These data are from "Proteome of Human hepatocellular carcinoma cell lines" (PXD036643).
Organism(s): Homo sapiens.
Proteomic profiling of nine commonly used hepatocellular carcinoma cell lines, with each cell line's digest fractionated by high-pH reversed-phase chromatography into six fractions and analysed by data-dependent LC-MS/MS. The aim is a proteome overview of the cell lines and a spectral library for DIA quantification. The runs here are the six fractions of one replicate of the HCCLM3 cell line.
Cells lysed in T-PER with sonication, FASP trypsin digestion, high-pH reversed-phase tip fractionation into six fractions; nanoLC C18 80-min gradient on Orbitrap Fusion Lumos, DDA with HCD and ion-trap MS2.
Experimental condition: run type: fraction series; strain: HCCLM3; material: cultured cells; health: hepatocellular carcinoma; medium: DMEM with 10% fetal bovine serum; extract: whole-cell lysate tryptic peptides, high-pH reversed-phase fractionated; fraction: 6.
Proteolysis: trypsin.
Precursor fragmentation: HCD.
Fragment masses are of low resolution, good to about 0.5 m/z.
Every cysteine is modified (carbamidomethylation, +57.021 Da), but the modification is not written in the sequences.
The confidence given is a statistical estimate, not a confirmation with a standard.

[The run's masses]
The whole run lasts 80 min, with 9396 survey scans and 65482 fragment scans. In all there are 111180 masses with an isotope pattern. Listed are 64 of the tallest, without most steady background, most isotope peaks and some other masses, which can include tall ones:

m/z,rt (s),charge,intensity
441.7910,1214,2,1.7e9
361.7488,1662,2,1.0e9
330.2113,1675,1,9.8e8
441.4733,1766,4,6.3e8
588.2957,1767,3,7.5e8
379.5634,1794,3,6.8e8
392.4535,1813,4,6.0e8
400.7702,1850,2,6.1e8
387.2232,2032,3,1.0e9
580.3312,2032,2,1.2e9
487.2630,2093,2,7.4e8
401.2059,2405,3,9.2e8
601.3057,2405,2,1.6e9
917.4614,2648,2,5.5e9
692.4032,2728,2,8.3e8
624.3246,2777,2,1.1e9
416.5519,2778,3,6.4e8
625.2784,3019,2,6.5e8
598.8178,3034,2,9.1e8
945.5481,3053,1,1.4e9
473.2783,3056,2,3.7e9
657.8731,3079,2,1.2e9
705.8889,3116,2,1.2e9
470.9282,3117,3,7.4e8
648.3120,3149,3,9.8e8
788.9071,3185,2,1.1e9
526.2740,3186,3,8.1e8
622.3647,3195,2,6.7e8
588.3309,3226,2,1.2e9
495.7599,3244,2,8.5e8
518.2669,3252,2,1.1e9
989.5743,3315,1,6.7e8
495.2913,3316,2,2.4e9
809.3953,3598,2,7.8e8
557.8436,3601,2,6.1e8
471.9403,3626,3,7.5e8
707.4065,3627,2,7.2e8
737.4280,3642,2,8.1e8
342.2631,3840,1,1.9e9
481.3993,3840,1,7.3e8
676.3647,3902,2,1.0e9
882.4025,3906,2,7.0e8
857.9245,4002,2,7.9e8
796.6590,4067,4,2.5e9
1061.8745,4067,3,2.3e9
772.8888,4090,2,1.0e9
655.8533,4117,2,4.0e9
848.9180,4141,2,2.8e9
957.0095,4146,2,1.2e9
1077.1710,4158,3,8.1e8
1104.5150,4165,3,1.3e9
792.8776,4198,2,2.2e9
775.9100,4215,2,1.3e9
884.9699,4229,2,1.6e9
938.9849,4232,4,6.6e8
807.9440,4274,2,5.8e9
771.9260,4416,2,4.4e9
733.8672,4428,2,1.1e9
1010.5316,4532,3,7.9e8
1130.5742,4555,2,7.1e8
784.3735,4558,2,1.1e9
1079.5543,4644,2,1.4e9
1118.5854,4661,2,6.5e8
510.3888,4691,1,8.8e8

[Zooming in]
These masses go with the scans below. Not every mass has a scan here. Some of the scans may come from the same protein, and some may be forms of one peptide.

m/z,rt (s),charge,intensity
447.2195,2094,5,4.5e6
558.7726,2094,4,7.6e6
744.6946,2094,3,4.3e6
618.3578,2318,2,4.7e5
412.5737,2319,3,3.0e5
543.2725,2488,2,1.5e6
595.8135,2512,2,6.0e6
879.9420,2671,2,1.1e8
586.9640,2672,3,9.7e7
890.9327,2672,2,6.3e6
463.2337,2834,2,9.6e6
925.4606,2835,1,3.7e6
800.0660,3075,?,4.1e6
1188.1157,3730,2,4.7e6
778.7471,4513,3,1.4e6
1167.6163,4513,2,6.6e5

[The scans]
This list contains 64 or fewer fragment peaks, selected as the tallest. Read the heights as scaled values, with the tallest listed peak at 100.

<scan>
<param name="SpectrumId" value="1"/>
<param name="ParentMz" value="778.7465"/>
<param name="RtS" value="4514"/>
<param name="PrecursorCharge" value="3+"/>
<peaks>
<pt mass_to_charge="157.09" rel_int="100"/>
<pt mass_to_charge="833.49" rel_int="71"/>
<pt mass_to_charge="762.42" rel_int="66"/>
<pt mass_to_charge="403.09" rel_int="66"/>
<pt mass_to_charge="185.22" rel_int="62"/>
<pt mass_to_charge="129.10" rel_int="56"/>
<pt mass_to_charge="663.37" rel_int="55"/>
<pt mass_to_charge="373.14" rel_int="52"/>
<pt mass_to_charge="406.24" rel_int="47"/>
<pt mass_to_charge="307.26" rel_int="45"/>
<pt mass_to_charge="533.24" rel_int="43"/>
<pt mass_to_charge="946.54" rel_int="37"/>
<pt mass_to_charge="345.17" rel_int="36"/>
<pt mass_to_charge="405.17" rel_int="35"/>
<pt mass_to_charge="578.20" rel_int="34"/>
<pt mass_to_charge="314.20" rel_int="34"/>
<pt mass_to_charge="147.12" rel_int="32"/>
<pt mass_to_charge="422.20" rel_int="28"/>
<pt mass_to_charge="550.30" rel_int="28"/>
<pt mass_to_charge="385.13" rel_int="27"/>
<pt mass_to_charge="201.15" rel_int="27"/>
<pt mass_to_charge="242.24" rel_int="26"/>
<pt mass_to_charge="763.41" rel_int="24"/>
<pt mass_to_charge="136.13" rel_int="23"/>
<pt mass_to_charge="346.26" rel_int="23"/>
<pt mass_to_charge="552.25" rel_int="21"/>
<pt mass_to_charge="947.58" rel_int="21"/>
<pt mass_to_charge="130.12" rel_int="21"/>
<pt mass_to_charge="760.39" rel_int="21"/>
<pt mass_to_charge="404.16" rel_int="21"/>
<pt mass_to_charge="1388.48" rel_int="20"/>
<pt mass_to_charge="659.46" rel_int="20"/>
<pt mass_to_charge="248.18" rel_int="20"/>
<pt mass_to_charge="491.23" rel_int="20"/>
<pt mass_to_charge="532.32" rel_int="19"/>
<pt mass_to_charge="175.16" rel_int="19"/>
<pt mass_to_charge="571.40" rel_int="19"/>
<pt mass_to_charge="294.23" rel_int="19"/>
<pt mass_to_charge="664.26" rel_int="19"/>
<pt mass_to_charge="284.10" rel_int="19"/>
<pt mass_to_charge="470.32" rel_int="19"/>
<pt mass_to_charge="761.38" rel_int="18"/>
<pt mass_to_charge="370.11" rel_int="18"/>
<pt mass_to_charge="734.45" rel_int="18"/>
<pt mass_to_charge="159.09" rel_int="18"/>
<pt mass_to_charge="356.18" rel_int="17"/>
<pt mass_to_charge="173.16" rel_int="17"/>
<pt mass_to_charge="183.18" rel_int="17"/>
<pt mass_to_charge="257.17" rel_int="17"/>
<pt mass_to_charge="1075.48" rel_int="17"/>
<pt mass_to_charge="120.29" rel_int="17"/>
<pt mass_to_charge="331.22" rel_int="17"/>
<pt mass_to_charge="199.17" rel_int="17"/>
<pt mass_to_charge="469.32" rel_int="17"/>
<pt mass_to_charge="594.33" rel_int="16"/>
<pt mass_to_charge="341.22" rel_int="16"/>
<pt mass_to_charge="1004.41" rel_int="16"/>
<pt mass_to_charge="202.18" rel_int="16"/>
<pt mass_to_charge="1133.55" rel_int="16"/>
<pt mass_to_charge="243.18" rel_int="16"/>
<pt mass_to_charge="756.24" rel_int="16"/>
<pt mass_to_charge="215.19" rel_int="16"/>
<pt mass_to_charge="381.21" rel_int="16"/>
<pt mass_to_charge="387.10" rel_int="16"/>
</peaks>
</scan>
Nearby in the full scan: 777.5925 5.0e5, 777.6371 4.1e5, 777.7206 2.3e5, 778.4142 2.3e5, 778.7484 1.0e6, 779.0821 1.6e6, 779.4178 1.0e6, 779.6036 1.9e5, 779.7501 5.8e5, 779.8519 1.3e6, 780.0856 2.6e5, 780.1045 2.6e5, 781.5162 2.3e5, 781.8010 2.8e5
Interpreted peaks: 147.12 (y(1)), 294.23 (y(2)), 422.20 (y(3)), 550.30 (y(4)), 663.37 (y(5)), 762.42 (y(6)), 833.49 (y(7)), 946.54 (y(8)), 1075.48 (y(19)++), 185.22 (b(2)), 314.20 (b(3)), 385.13 (b(4)), 659.46 (b(12)++), 129.10 (y(1)-H2O), 405.17 (y(3)-NH3), 532.32 (y(4)-H2O), 533.24 (y(4)-NH3), 157.09 (a(2)), 470.32 (a(5)), 664.26 (y(5) M+1), 763.41 (y(6) M+1), 947.58 (y(8) M+1)
Suggested sequence: AIEALKEFNEDGALAVLQQFK, secure
Protein: Heterogeneous nuclear ribonucleoprotein Q (SYNCRIP, O60506)

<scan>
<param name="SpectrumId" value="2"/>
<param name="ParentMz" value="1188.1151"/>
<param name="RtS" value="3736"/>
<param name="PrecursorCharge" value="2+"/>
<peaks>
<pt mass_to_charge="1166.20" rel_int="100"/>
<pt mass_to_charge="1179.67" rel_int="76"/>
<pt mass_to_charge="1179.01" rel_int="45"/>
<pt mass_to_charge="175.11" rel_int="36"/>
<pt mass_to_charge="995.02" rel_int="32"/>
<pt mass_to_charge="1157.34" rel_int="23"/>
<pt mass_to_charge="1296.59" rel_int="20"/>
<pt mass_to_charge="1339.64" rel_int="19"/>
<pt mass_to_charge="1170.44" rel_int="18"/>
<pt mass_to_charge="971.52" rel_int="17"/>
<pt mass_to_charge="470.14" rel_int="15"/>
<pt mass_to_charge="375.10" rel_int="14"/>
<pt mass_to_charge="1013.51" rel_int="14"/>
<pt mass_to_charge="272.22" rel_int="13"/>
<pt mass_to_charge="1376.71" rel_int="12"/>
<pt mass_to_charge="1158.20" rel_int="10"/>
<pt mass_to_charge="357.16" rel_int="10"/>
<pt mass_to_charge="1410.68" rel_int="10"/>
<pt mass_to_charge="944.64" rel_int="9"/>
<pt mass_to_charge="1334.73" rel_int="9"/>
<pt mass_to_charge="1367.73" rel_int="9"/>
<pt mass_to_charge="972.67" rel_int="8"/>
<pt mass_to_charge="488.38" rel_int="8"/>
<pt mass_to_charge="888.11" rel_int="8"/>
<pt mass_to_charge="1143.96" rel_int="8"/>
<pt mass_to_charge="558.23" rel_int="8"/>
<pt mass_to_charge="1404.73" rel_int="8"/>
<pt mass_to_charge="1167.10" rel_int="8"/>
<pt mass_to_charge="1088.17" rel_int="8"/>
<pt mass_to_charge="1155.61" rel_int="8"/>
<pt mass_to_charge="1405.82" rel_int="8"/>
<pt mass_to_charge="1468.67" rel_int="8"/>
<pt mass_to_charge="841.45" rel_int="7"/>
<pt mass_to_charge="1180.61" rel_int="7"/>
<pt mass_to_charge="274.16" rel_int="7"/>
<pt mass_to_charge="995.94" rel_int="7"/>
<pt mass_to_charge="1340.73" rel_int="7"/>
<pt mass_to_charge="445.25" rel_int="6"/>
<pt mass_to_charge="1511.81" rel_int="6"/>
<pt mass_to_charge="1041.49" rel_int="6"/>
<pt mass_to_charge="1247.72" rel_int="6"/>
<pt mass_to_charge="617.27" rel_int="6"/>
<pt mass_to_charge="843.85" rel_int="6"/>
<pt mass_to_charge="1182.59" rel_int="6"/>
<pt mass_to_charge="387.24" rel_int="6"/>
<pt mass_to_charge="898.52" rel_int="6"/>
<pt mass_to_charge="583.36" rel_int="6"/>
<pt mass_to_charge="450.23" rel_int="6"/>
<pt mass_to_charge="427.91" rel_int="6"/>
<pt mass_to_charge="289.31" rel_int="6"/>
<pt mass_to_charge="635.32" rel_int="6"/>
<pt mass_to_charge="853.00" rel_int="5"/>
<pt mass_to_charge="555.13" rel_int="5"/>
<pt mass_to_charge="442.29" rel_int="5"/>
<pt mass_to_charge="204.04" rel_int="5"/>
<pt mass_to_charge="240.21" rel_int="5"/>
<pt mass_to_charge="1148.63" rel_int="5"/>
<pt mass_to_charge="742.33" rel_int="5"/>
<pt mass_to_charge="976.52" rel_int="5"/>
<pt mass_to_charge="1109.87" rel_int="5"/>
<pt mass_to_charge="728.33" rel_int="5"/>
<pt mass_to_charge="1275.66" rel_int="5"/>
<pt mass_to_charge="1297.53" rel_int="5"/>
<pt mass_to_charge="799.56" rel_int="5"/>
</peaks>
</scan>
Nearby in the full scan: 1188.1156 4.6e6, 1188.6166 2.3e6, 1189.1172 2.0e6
Interpreted peaks: no ion series assigned
Suggested sequence: unidentified

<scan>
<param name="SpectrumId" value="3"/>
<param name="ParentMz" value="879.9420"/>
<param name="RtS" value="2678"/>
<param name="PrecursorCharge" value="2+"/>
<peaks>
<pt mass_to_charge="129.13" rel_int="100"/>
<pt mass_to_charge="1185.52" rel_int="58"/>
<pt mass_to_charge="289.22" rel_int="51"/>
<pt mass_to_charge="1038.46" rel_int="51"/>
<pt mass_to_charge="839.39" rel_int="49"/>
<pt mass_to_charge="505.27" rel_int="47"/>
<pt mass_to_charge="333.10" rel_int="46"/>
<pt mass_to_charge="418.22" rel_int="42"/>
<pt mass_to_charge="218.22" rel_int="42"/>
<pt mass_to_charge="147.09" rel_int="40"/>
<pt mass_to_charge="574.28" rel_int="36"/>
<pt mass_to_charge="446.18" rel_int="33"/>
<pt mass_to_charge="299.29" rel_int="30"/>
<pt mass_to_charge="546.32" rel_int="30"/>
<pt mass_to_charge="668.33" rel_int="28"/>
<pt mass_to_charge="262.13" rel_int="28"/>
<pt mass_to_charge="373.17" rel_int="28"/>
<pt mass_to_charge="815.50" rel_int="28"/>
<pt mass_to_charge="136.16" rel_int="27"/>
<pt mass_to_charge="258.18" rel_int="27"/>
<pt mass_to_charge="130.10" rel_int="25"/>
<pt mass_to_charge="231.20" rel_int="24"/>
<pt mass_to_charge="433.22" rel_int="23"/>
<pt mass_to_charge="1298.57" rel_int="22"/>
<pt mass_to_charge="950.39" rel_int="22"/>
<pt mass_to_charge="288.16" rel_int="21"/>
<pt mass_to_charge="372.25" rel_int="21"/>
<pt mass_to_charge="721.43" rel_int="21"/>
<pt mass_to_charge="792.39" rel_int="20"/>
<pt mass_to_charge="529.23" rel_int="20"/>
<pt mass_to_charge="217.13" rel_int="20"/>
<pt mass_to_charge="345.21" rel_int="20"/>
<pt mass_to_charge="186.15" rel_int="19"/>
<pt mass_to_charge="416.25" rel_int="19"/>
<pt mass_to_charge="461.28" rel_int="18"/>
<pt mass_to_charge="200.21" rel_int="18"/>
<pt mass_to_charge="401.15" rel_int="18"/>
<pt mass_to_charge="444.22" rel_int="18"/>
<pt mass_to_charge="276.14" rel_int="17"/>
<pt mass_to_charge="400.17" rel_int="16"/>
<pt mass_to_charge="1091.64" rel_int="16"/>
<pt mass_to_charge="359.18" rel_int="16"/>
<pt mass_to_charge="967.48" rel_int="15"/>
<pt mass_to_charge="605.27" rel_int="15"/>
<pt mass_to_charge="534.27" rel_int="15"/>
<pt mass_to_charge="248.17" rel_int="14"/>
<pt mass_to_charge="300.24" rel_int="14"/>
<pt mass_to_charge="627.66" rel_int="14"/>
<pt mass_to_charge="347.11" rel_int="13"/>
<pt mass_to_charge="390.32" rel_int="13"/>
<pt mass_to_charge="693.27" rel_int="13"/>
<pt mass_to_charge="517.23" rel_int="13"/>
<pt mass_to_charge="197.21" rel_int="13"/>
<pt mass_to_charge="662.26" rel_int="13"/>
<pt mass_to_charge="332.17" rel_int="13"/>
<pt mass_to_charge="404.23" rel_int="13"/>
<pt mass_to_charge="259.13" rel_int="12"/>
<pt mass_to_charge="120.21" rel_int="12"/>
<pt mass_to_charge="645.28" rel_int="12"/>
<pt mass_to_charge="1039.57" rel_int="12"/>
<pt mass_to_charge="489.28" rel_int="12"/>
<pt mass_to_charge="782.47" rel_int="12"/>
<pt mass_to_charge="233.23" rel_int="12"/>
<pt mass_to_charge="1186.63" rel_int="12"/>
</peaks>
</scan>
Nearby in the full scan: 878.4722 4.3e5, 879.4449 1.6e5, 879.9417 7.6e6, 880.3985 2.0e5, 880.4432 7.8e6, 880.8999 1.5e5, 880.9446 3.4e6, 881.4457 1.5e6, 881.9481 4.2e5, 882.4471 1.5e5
Interpreted peaks: 147.09 (y(1)), 218.22 (y(2)), 289.22 (y(3)), 418.22 (y(4)), 505.27 (y(5)), 668.33 (y(6)), 782.47 (y(7)), 839.39 (y(8)), 967.48 (y(9)), 1038.46 (y(10)), 1185.52 (y(11)), 1298.57 (y(12)), 276.14 (b(2)), 390.32 (b(3)), 461.28 (b(4)), 574.28 (b(5)), 721.43 (b(6)), 792.39 (b(7)), 489.28 (b(9)++), 1091.64 (b(10)), 129.13 (y(1)-H2O), 200.21 (y(2)-H2O), 400.17 (y(4)-H2O), 401.15 (y(4)-NH3), 950.39 (y(9)-NH3), 258.18 (b(2)-H2O), 372.25 (b(3)-H2O), 373.17 (b(3)-NH3), 444.22 (b(4)-NH3), 248.17 (a(2)), 433.22 (a(4)), 546.32 (a(5) or b(10)++), 120.21 (F immonium), 136.16 (Y immonium), 1039.57 (y(10) M+1), 1186.63 (y(11) M+1)
Suggested sequence: KFNALFAQGNYSEAAK, secure
Protein: Clathrin heavy chain 1 (CLTC, Q00610)

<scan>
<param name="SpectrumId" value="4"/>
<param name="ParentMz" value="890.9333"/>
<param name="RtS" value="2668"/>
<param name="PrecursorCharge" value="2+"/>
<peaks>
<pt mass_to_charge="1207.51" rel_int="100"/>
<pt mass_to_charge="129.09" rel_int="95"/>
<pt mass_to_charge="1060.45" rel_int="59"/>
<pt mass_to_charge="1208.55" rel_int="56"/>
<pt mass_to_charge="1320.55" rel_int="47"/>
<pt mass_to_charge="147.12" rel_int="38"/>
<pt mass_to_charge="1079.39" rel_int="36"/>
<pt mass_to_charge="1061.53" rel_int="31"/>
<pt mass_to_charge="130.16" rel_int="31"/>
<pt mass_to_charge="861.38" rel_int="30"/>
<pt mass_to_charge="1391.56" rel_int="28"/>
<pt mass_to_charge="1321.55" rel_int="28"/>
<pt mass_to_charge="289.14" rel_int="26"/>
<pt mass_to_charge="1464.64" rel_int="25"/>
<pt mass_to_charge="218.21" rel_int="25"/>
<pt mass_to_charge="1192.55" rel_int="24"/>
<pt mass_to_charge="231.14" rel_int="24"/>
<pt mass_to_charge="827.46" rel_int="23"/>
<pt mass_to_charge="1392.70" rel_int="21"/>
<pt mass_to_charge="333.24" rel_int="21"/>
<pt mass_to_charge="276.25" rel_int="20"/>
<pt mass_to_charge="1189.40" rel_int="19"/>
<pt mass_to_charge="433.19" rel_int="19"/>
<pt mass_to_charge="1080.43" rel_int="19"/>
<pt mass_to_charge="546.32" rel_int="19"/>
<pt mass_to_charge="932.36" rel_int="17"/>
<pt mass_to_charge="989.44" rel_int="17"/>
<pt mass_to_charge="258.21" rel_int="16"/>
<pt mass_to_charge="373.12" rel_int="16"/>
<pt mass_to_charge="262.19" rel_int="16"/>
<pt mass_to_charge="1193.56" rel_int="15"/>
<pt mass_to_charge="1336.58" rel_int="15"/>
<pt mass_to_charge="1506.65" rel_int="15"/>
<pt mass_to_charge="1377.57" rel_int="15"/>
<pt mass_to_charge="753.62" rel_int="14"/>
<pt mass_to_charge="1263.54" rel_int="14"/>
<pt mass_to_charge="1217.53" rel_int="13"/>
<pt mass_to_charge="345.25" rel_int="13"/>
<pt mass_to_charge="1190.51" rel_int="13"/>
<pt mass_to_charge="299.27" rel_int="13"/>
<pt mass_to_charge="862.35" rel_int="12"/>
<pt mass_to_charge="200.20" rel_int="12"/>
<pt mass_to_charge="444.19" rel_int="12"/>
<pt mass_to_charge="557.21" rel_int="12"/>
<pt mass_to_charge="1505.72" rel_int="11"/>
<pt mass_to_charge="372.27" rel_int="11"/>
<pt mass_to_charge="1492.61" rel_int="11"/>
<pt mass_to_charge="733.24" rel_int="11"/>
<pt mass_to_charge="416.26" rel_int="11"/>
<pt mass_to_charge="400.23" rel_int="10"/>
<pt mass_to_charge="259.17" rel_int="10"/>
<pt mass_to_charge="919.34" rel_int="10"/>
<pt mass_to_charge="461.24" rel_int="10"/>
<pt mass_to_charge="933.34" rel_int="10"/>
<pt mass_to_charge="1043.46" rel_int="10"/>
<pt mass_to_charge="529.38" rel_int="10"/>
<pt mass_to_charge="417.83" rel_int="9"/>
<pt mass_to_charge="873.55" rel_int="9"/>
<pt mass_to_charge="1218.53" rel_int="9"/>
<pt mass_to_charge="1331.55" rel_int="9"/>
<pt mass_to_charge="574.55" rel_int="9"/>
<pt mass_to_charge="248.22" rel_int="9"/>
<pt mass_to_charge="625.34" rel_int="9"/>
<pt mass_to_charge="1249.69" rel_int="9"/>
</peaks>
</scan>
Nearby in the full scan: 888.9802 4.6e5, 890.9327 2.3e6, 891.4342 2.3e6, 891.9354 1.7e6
Compared with scan 3, the neutral mass is about 21.98 Da heavier. Recurring here: scan 3's b(2), b(4), y(1), y(2) and y(3). Shifted by that mass: scan 3's y(8) to 861.38, y(9) to 989.44, y(10) to 1060.45, y(11) to 1207.51, y(12) to 1320.55.
Interpreted peaks: 147.12 (y(1)), 218.21 (y(2)), 289.14 (y(3)), 861.38 (y(8)), 989.44 (y(9)), 1060.45 (y(10)), 1207.51 (y(11)), 1320.55 (y(12)), 1391.56 (y(13)), 1505.72 (y(14)), 753.62 (y(14)++), 276.25 (b(2)), 461.24 (b(4)), 1492.61 (b(13)), 129.09 (y(1)-H2O), 200.20 (y(2)-H2O), 1043.46 (y(10)-NH3), 258.21 (b(2)-H2O), 372.27 (b(3)-H2O), 373.12 (b(3)-NH3), 444.19 (b(4)-NH3), 557.21 (b(5)-NH3), 248.22 (a(2)), 433.19 (a(4)), 546.32 (a(5)), 1464.64 (a(13)), 862.35 (y(8) M+1), 1061.53 (y(10) M+1), 1208.55 (y(11) M+1), 1321.55 (y(12) M+1), 1392.70 (y(13) M+1)
Suggested sequence: KFNALFAQGNYSEAAK + a sodium ion in place of a proton (+21.982 Da) (site open), probable
Protein: Clathrin heavy chain 1 (CLTC, Q00610)

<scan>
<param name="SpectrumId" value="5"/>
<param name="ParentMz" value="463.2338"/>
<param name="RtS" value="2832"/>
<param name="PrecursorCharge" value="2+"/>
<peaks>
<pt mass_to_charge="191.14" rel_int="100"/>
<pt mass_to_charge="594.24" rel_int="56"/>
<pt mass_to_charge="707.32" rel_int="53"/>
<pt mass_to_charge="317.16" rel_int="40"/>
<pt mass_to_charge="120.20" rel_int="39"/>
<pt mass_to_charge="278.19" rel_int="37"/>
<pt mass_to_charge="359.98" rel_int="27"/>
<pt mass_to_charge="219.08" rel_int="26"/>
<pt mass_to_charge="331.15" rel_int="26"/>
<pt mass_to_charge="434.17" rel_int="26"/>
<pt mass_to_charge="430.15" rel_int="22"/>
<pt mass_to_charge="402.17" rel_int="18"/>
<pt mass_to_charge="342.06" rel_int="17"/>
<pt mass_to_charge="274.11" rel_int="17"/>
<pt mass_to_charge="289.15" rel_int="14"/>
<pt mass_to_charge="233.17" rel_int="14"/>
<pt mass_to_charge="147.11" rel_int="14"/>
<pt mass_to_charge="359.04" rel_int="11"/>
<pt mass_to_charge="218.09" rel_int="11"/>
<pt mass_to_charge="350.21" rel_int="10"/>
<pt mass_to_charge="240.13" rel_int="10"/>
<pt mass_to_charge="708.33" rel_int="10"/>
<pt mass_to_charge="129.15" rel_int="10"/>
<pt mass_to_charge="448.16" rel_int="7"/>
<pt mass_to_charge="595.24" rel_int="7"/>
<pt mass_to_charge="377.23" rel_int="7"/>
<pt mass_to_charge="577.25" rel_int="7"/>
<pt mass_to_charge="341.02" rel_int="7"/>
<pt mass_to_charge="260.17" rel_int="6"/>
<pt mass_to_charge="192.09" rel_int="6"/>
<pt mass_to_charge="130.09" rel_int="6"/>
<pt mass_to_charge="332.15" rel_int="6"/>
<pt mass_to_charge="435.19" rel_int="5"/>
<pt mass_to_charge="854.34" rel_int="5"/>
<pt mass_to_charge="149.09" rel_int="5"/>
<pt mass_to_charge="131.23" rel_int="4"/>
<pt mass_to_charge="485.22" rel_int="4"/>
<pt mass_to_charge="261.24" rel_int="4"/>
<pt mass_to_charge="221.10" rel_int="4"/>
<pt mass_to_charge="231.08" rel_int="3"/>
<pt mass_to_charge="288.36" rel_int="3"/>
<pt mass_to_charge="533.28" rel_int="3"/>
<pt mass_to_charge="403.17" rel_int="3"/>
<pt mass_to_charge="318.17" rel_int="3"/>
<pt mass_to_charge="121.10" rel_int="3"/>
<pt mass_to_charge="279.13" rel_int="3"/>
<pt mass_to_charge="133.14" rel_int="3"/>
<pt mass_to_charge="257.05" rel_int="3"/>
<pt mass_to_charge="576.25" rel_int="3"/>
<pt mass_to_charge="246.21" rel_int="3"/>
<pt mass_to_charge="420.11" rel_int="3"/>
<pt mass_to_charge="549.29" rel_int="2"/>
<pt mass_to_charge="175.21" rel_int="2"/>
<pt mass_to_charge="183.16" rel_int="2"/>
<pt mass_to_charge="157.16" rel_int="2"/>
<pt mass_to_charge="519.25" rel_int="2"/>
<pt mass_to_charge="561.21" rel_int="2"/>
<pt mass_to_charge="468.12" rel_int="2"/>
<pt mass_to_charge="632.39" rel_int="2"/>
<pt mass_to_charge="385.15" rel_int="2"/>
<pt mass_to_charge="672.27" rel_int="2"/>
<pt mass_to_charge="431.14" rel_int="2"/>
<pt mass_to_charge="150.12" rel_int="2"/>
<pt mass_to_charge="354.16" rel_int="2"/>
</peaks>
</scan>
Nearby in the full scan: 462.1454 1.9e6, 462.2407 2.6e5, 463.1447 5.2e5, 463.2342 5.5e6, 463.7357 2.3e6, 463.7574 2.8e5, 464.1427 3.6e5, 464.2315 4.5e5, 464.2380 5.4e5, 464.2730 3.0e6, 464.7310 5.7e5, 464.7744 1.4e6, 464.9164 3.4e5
Interpreted peaks: 147.11 (y(1)), 278.19 (y(2)), 377.23 (y(3)), 434.17 (y(4)), 218.09 (y(4)++), 594.24 (y(5)), 707.32 (y(6)), 354.16 (y(6)++), 854.34 (y(7)), 219.08 (b(2)), 549.29 (b(5)), 129.15 (y(1)-H2O), 260.17 (y(2)-H2O), 576.25 (y(5)-H2O), 577.25 (y(5)-NH3), 191.14 (a(2)), 120.20 (F immonium), 435.19 (y(4) M+1), 595.24 (y(5) M+1), 708.33 (y(6) M+1)
Suggested sequence: AFLCGVMK, secure
Protein: Heterogeneous nuclear ribonucleoprotein Q (SYNCRIP, O60506) (or a close relative)

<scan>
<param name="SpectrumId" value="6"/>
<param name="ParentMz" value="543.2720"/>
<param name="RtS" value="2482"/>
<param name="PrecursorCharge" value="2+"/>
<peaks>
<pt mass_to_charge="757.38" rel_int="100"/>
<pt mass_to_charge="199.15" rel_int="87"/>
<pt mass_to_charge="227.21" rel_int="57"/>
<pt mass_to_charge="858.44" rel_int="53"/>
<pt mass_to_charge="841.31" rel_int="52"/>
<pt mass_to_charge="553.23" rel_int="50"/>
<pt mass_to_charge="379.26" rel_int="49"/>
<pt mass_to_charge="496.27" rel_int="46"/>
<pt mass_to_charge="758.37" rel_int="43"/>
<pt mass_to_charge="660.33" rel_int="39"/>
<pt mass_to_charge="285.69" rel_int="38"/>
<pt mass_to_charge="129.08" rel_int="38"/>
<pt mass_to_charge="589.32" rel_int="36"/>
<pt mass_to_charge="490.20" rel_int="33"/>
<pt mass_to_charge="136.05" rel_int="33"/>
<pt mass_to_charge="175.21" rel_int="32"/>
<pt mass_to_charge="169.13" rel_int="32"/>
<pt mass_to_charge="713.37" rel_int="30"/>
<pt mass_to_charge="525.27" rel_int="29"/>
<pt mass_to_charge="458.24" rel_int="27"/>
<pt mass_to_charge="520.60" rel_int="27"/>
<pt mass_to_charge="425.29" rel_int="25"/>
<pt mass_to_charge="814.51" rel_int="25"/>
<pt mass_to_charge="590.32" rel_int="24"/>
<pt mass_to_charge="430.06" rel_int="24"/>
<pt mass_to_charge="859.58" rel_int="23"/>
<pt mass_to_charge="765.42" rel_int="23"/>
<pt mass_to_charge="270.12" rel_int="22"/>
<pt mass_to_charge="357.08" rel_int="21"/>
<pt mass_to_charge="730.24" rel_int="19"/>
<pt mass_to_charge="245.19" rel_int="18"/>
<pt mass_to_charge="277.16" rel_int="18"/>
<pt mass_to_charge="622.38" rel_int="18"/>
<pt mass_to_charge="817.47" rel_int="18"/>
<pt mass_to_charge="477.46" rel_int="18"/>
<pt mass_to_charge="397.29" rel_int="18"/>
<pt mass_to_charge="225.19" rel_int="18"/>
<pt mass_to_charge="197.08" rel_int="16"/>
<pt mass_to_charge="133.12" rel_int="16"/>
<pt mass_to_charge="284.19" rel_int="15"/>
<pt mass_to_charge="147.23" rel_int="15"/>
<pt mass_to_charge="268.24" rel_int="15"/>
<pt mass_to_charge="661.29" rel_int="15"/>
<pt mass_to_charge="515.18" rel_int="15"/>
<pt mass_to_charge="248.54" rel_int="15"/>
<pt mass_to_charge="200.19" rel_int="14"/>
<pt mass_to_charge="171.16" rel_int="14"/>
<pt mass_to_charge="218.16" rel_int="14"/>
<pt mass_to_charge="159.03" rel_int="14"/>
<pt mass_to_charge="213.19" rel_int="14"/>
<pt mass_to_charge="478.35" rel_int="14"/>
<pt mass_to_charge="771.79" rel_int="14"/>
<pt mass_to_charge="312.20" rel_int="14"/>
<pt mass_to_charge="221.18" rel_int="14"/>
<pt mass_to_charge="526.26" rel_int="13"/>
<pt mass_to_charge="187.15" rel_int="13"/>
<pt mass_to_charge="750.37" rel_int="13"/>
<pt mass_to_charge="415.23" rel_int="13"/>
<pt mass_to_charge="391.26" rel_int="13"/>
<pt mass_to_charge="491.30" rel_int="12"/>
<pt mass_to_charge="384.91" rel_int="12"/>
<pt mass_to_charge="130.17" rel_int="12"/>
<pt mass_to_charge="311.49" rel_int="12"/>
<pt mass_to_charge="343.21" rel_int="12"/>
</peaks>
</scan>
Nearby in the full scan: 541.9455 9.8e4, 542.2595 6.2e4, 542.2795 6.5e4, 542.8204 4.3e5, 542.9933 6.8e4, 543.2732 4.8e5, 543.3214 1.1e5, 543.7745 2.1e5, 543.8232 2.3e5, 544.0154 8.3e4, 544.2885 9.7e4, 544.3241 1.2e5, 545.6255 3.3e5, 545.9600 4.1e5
Interpreted peaks: 245.19 (y(2)), 225.19 (b(2)), 312.20 (b(3)), 425.29 (b(4)), 496.27 (b(5)), 553.23 (b(6)), 713.37 (b(7)), 841.31 (b(8)), 227.21 (y(2)-H2O), 197.08 (a(2)), 284.19 (a(3)), 397.29 (a(4))
Suggested sequence: HSSLAGCQII, secure
Protein: Clathrin heavy chain 1 (CLTC, Q00610)

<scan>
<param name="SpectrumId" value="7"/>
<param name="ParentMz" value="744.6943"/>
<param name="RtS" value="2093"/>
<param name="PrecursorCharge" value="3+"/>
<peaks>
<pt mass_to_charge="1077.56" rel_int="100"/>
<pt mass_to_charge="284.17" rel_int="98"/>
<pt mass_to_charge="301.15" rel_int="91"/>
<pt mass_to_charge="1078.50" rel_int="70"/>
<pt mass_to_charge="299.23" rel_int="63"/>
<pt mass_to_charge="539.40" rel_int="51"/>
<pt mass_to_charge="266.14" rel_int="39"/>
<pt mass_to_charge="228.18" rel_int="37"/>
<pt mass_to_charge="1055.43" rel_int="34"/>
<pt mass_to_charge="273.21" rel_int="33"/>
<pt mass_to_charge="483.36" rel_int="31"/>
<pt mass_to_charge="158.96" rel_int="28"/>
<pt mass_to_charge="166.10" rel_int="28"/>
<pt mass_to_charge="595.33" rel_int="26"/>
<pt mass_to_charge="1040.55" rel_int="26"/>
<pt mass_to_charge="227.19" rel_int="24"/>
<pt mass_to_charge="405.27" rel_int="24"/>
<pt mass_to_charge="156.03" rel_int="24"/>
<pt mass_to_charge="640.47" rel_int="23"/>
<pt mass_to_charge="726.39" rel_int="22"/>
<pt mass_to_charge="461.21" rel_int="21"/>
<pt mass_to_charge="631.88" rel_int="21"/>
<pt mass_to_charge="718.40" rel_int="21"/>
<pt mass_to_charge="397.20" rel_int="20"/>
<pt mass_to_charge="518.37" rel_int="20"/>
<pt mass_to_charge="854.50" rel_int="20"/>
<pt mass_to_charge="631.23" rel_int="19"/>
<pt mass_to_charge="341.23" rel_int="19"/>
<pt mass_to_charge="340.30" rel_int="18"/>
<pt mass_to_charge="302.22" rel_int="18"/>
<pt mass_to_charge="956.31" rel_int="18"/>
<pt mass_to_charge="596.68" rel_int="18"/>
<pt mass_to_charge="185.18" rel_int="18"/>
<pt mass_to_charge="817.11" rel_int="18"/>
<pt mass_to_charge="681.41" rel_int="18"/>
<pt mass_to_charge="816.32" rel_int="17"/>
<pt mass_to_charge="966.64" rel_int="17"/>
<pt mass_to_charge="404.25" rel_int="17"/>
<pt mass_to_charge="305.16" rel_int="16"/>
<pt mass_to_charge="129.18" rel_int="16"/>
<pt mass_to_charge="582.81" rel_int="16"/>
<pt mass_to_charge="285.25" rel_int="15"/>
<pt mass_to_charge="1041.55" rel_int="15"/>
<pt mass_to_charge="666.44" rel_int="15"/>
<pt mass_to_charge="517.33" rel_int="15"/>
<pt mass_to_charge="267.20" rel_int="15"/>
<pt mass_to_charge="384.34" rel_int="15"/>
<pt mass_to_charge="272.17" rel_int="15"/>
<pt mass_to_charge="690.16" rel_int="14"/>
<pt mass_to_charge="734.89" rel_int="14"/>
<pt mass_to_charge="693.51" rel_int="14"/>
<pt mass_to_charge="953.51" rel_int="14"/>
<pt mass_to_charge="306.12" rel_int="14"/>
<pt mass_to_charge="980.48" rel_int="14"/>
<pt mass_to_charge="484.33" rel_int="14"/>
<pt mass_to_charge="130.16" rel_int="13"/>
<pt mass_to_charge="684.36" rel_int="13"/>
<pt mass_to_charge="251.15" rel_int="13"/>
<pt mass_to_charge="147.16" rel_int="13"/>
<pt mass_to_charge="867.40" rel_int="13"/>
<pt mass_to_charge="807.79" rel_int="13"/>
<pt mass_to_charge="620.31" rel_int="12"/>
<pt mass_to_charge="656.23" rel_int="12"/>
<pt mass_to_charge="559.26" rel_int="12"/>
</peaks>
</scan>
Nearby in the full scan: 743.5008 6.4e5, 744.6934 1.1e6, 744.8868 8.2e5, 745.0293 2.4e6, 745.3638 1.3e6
Interpreted peaks: 147.16 (y(1)), 284.17 (y(2)), 397.20 (y(3)), 684.36 (y(5)), 854.50 (y(7)), 953.51 (y(8)), 1040.55 (y(9)), 966.64 (y(17)++), 301.15 (b(2)), 461.21 (b(3)), 956.31 (b(8)), 1055.43 (b(9)), 596.68 (b(10)++), 640.47 (b(11)++), 718.40 (b(13)++), 266.14 (y(2)-H2O), 631.23 (b(11)-H2O++), 816.32 (b(15)-H2O++), 273.21 (a(2)), 158.96 (W immonium), 1041.55 (y(9) M+1)
Suggested sequence: YHCTHEAGVHSVGLTWIHK, secure
Protein: Nuclear pore complex protein Nup88 (NUP88, Q99567)

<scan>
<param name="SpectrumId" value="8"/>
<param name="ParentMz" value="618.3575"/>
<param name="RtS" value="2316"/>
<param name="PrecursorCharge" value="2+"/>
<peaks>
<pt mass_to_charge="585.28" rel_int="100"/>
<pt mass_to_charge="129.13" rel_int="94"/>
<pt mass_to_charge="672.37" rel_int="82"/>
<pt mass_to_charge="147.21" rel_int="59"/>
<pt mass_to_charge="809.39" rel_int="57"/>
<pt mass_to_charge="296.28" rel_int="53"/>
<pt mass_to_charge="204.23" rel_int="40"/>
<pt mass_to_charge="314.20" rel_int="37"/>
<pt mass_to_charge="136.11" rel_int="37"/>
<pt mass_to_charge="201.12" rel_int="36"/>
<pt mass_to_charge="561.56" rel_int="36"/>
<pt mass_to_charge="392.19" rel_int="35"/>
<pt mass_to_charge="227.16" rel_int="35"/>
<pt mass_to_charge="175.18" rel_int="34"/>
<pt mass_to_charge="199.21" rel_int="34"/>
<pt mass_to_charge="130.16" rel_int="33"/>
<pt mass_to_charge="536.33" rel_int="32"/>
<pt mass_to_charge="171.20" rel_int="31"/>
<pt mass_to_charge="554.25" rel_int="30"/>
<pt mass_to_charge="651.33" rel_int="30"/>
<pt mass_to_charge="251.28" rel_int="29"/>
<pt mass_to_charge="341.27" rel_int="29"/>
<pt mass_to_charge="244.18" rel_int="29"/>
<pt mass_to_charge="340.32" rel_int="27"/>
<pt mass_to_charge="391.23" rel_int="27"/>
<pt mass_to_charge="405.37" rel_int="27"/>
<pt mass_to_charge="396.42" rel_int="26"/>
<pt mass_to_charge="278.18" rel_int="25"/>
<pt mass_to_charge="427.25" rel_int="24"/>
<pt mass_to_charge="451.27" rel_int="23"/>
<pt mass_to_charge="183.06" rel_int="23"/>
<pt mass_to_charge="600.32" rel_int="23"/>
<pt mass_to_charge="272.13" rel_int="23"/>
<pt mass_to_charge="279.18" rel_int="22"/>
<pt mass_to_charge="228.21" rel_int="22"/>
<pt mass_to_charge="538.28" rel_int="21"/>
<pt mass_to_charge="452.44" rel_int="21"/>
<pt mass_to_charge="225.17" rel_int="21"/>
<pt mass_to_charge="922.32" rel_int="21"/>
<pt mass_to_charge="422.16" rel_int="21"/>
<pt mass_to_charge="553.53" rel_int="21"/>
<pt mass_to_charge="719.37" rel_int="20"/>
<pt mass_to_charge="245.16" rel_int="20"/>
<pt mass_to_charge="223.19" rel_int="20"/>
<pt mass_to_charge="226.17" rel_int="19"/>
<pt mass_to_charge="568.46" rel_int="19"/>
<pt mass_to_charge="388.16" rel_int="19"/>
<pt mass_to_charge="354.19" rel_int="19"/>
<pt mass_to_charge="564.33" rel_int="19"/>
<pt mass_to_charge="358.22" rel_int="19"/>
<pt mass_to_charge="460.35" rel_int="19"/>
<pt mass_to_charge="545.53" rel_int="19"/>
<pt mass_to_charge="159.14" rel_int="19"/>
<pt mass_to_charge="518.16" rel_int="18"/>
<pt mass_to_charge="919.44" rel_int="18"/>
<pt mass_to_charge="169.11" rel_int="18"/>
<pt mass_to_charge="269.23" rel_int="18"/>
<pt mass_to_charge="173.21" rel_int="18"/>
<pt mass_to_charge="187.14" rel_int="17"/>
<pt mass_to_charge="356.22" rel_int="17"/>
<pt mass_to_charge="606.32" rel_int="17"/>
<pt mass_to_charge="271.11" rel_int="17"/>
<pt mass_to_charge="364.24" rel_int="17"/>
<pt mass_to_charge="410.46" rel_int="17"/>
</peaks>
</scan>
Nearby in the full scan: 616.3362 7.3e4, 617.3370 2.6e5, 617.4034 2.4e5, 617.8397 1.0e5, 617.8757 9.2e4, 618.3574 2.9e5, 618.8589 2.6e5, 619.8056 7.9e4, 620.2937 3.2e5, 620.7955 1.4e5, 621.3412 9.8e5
Interpreted peaks: 147.21 (y(1)), 204.23 (y(2)), 585.28 (y(6)), 672.37 (y(7)), 809.39 (y(8)), 405.37 (y(8)++), 201.12 (b(2)), 314.20 (b(3)), 427.25 (b(4)), 564.33 (b(5)), 651.33 (b(6)), 919.44 (b(9)), 129.13 (y(1)-H2O), 187.14 (y(2)-NH3), 183.06 (b(2)-H2O), 296.28 (b(3)-H2O), 173.21 (a(2))
Suggested sequence: ISLLHSPGNIGK, secure
Protein: Nuclear pore complex protein Nup88 (NUP88, Q99567)

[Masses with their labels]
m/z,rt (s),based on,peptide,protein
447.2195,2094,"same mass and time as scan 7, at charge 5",YHCTHEAGVHSVGLTWIHK,NUP88
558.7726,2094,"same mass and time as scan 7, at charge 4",YHCTHEAGVHSVGLTWIHK,NUP88
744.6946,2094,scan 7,YHCTHEAGVHSVGLTWIHK,NUP88
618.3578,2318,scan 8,ISLLHSPGNIGK,NUP88
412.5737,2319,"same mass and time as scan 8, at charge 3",ISLLHSPGNIGK,NUP88
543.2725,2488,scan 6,HSSLAGCQII,CLTC
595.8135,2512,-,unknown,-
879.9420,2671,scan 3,KFNALFAQGNYSEAAK,CLTC
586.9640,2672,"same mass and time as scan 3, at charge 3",KFNALFAQGNYSEAAK,CLTC
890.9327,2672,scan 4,"KFNALFAQGNYSEAAK, carrying a sodium ion in place of a proton (+21.982 Da) at an undetermined site",CLTC
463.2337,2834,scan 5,AFLCGVMK,SYNCRIP (or a close relative)
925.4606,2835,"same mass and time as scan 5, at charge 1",AFLCGVMK,SYNCRIP (or a close relative)
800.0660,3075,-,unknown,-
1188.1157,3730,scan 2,unknown,-
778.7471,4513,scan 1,AIEALKEFNEDGALAVLQQFK,SYNCRIP
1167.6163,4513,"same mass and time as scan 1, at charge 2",AIEALKEFNEDGALAVLQQFK,SYNCRIP

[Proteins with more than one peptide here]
- Scans 1 and 5: 2 peptides of Heterogeneous nuclear ribonucleoprotein Q (SYNCRIP, O60506). These scans cover residues 61-81 and 93-100 of its 623 residues. 1 of the peptides could also come from a close relative.
- Scans 3, 4 and 6: 2 peptides of Clathrin heavy chain 1 (CLTC, Q00610). These scans cover residues 145-154 and 367-382 of its 1675 residues.
- Scans 7 and 8: 2 peptides of Nuclear pore complex protein Nup88 (NUP88, Q99567). These scans cover residues 281-292 and 405-423 of its 741 residues.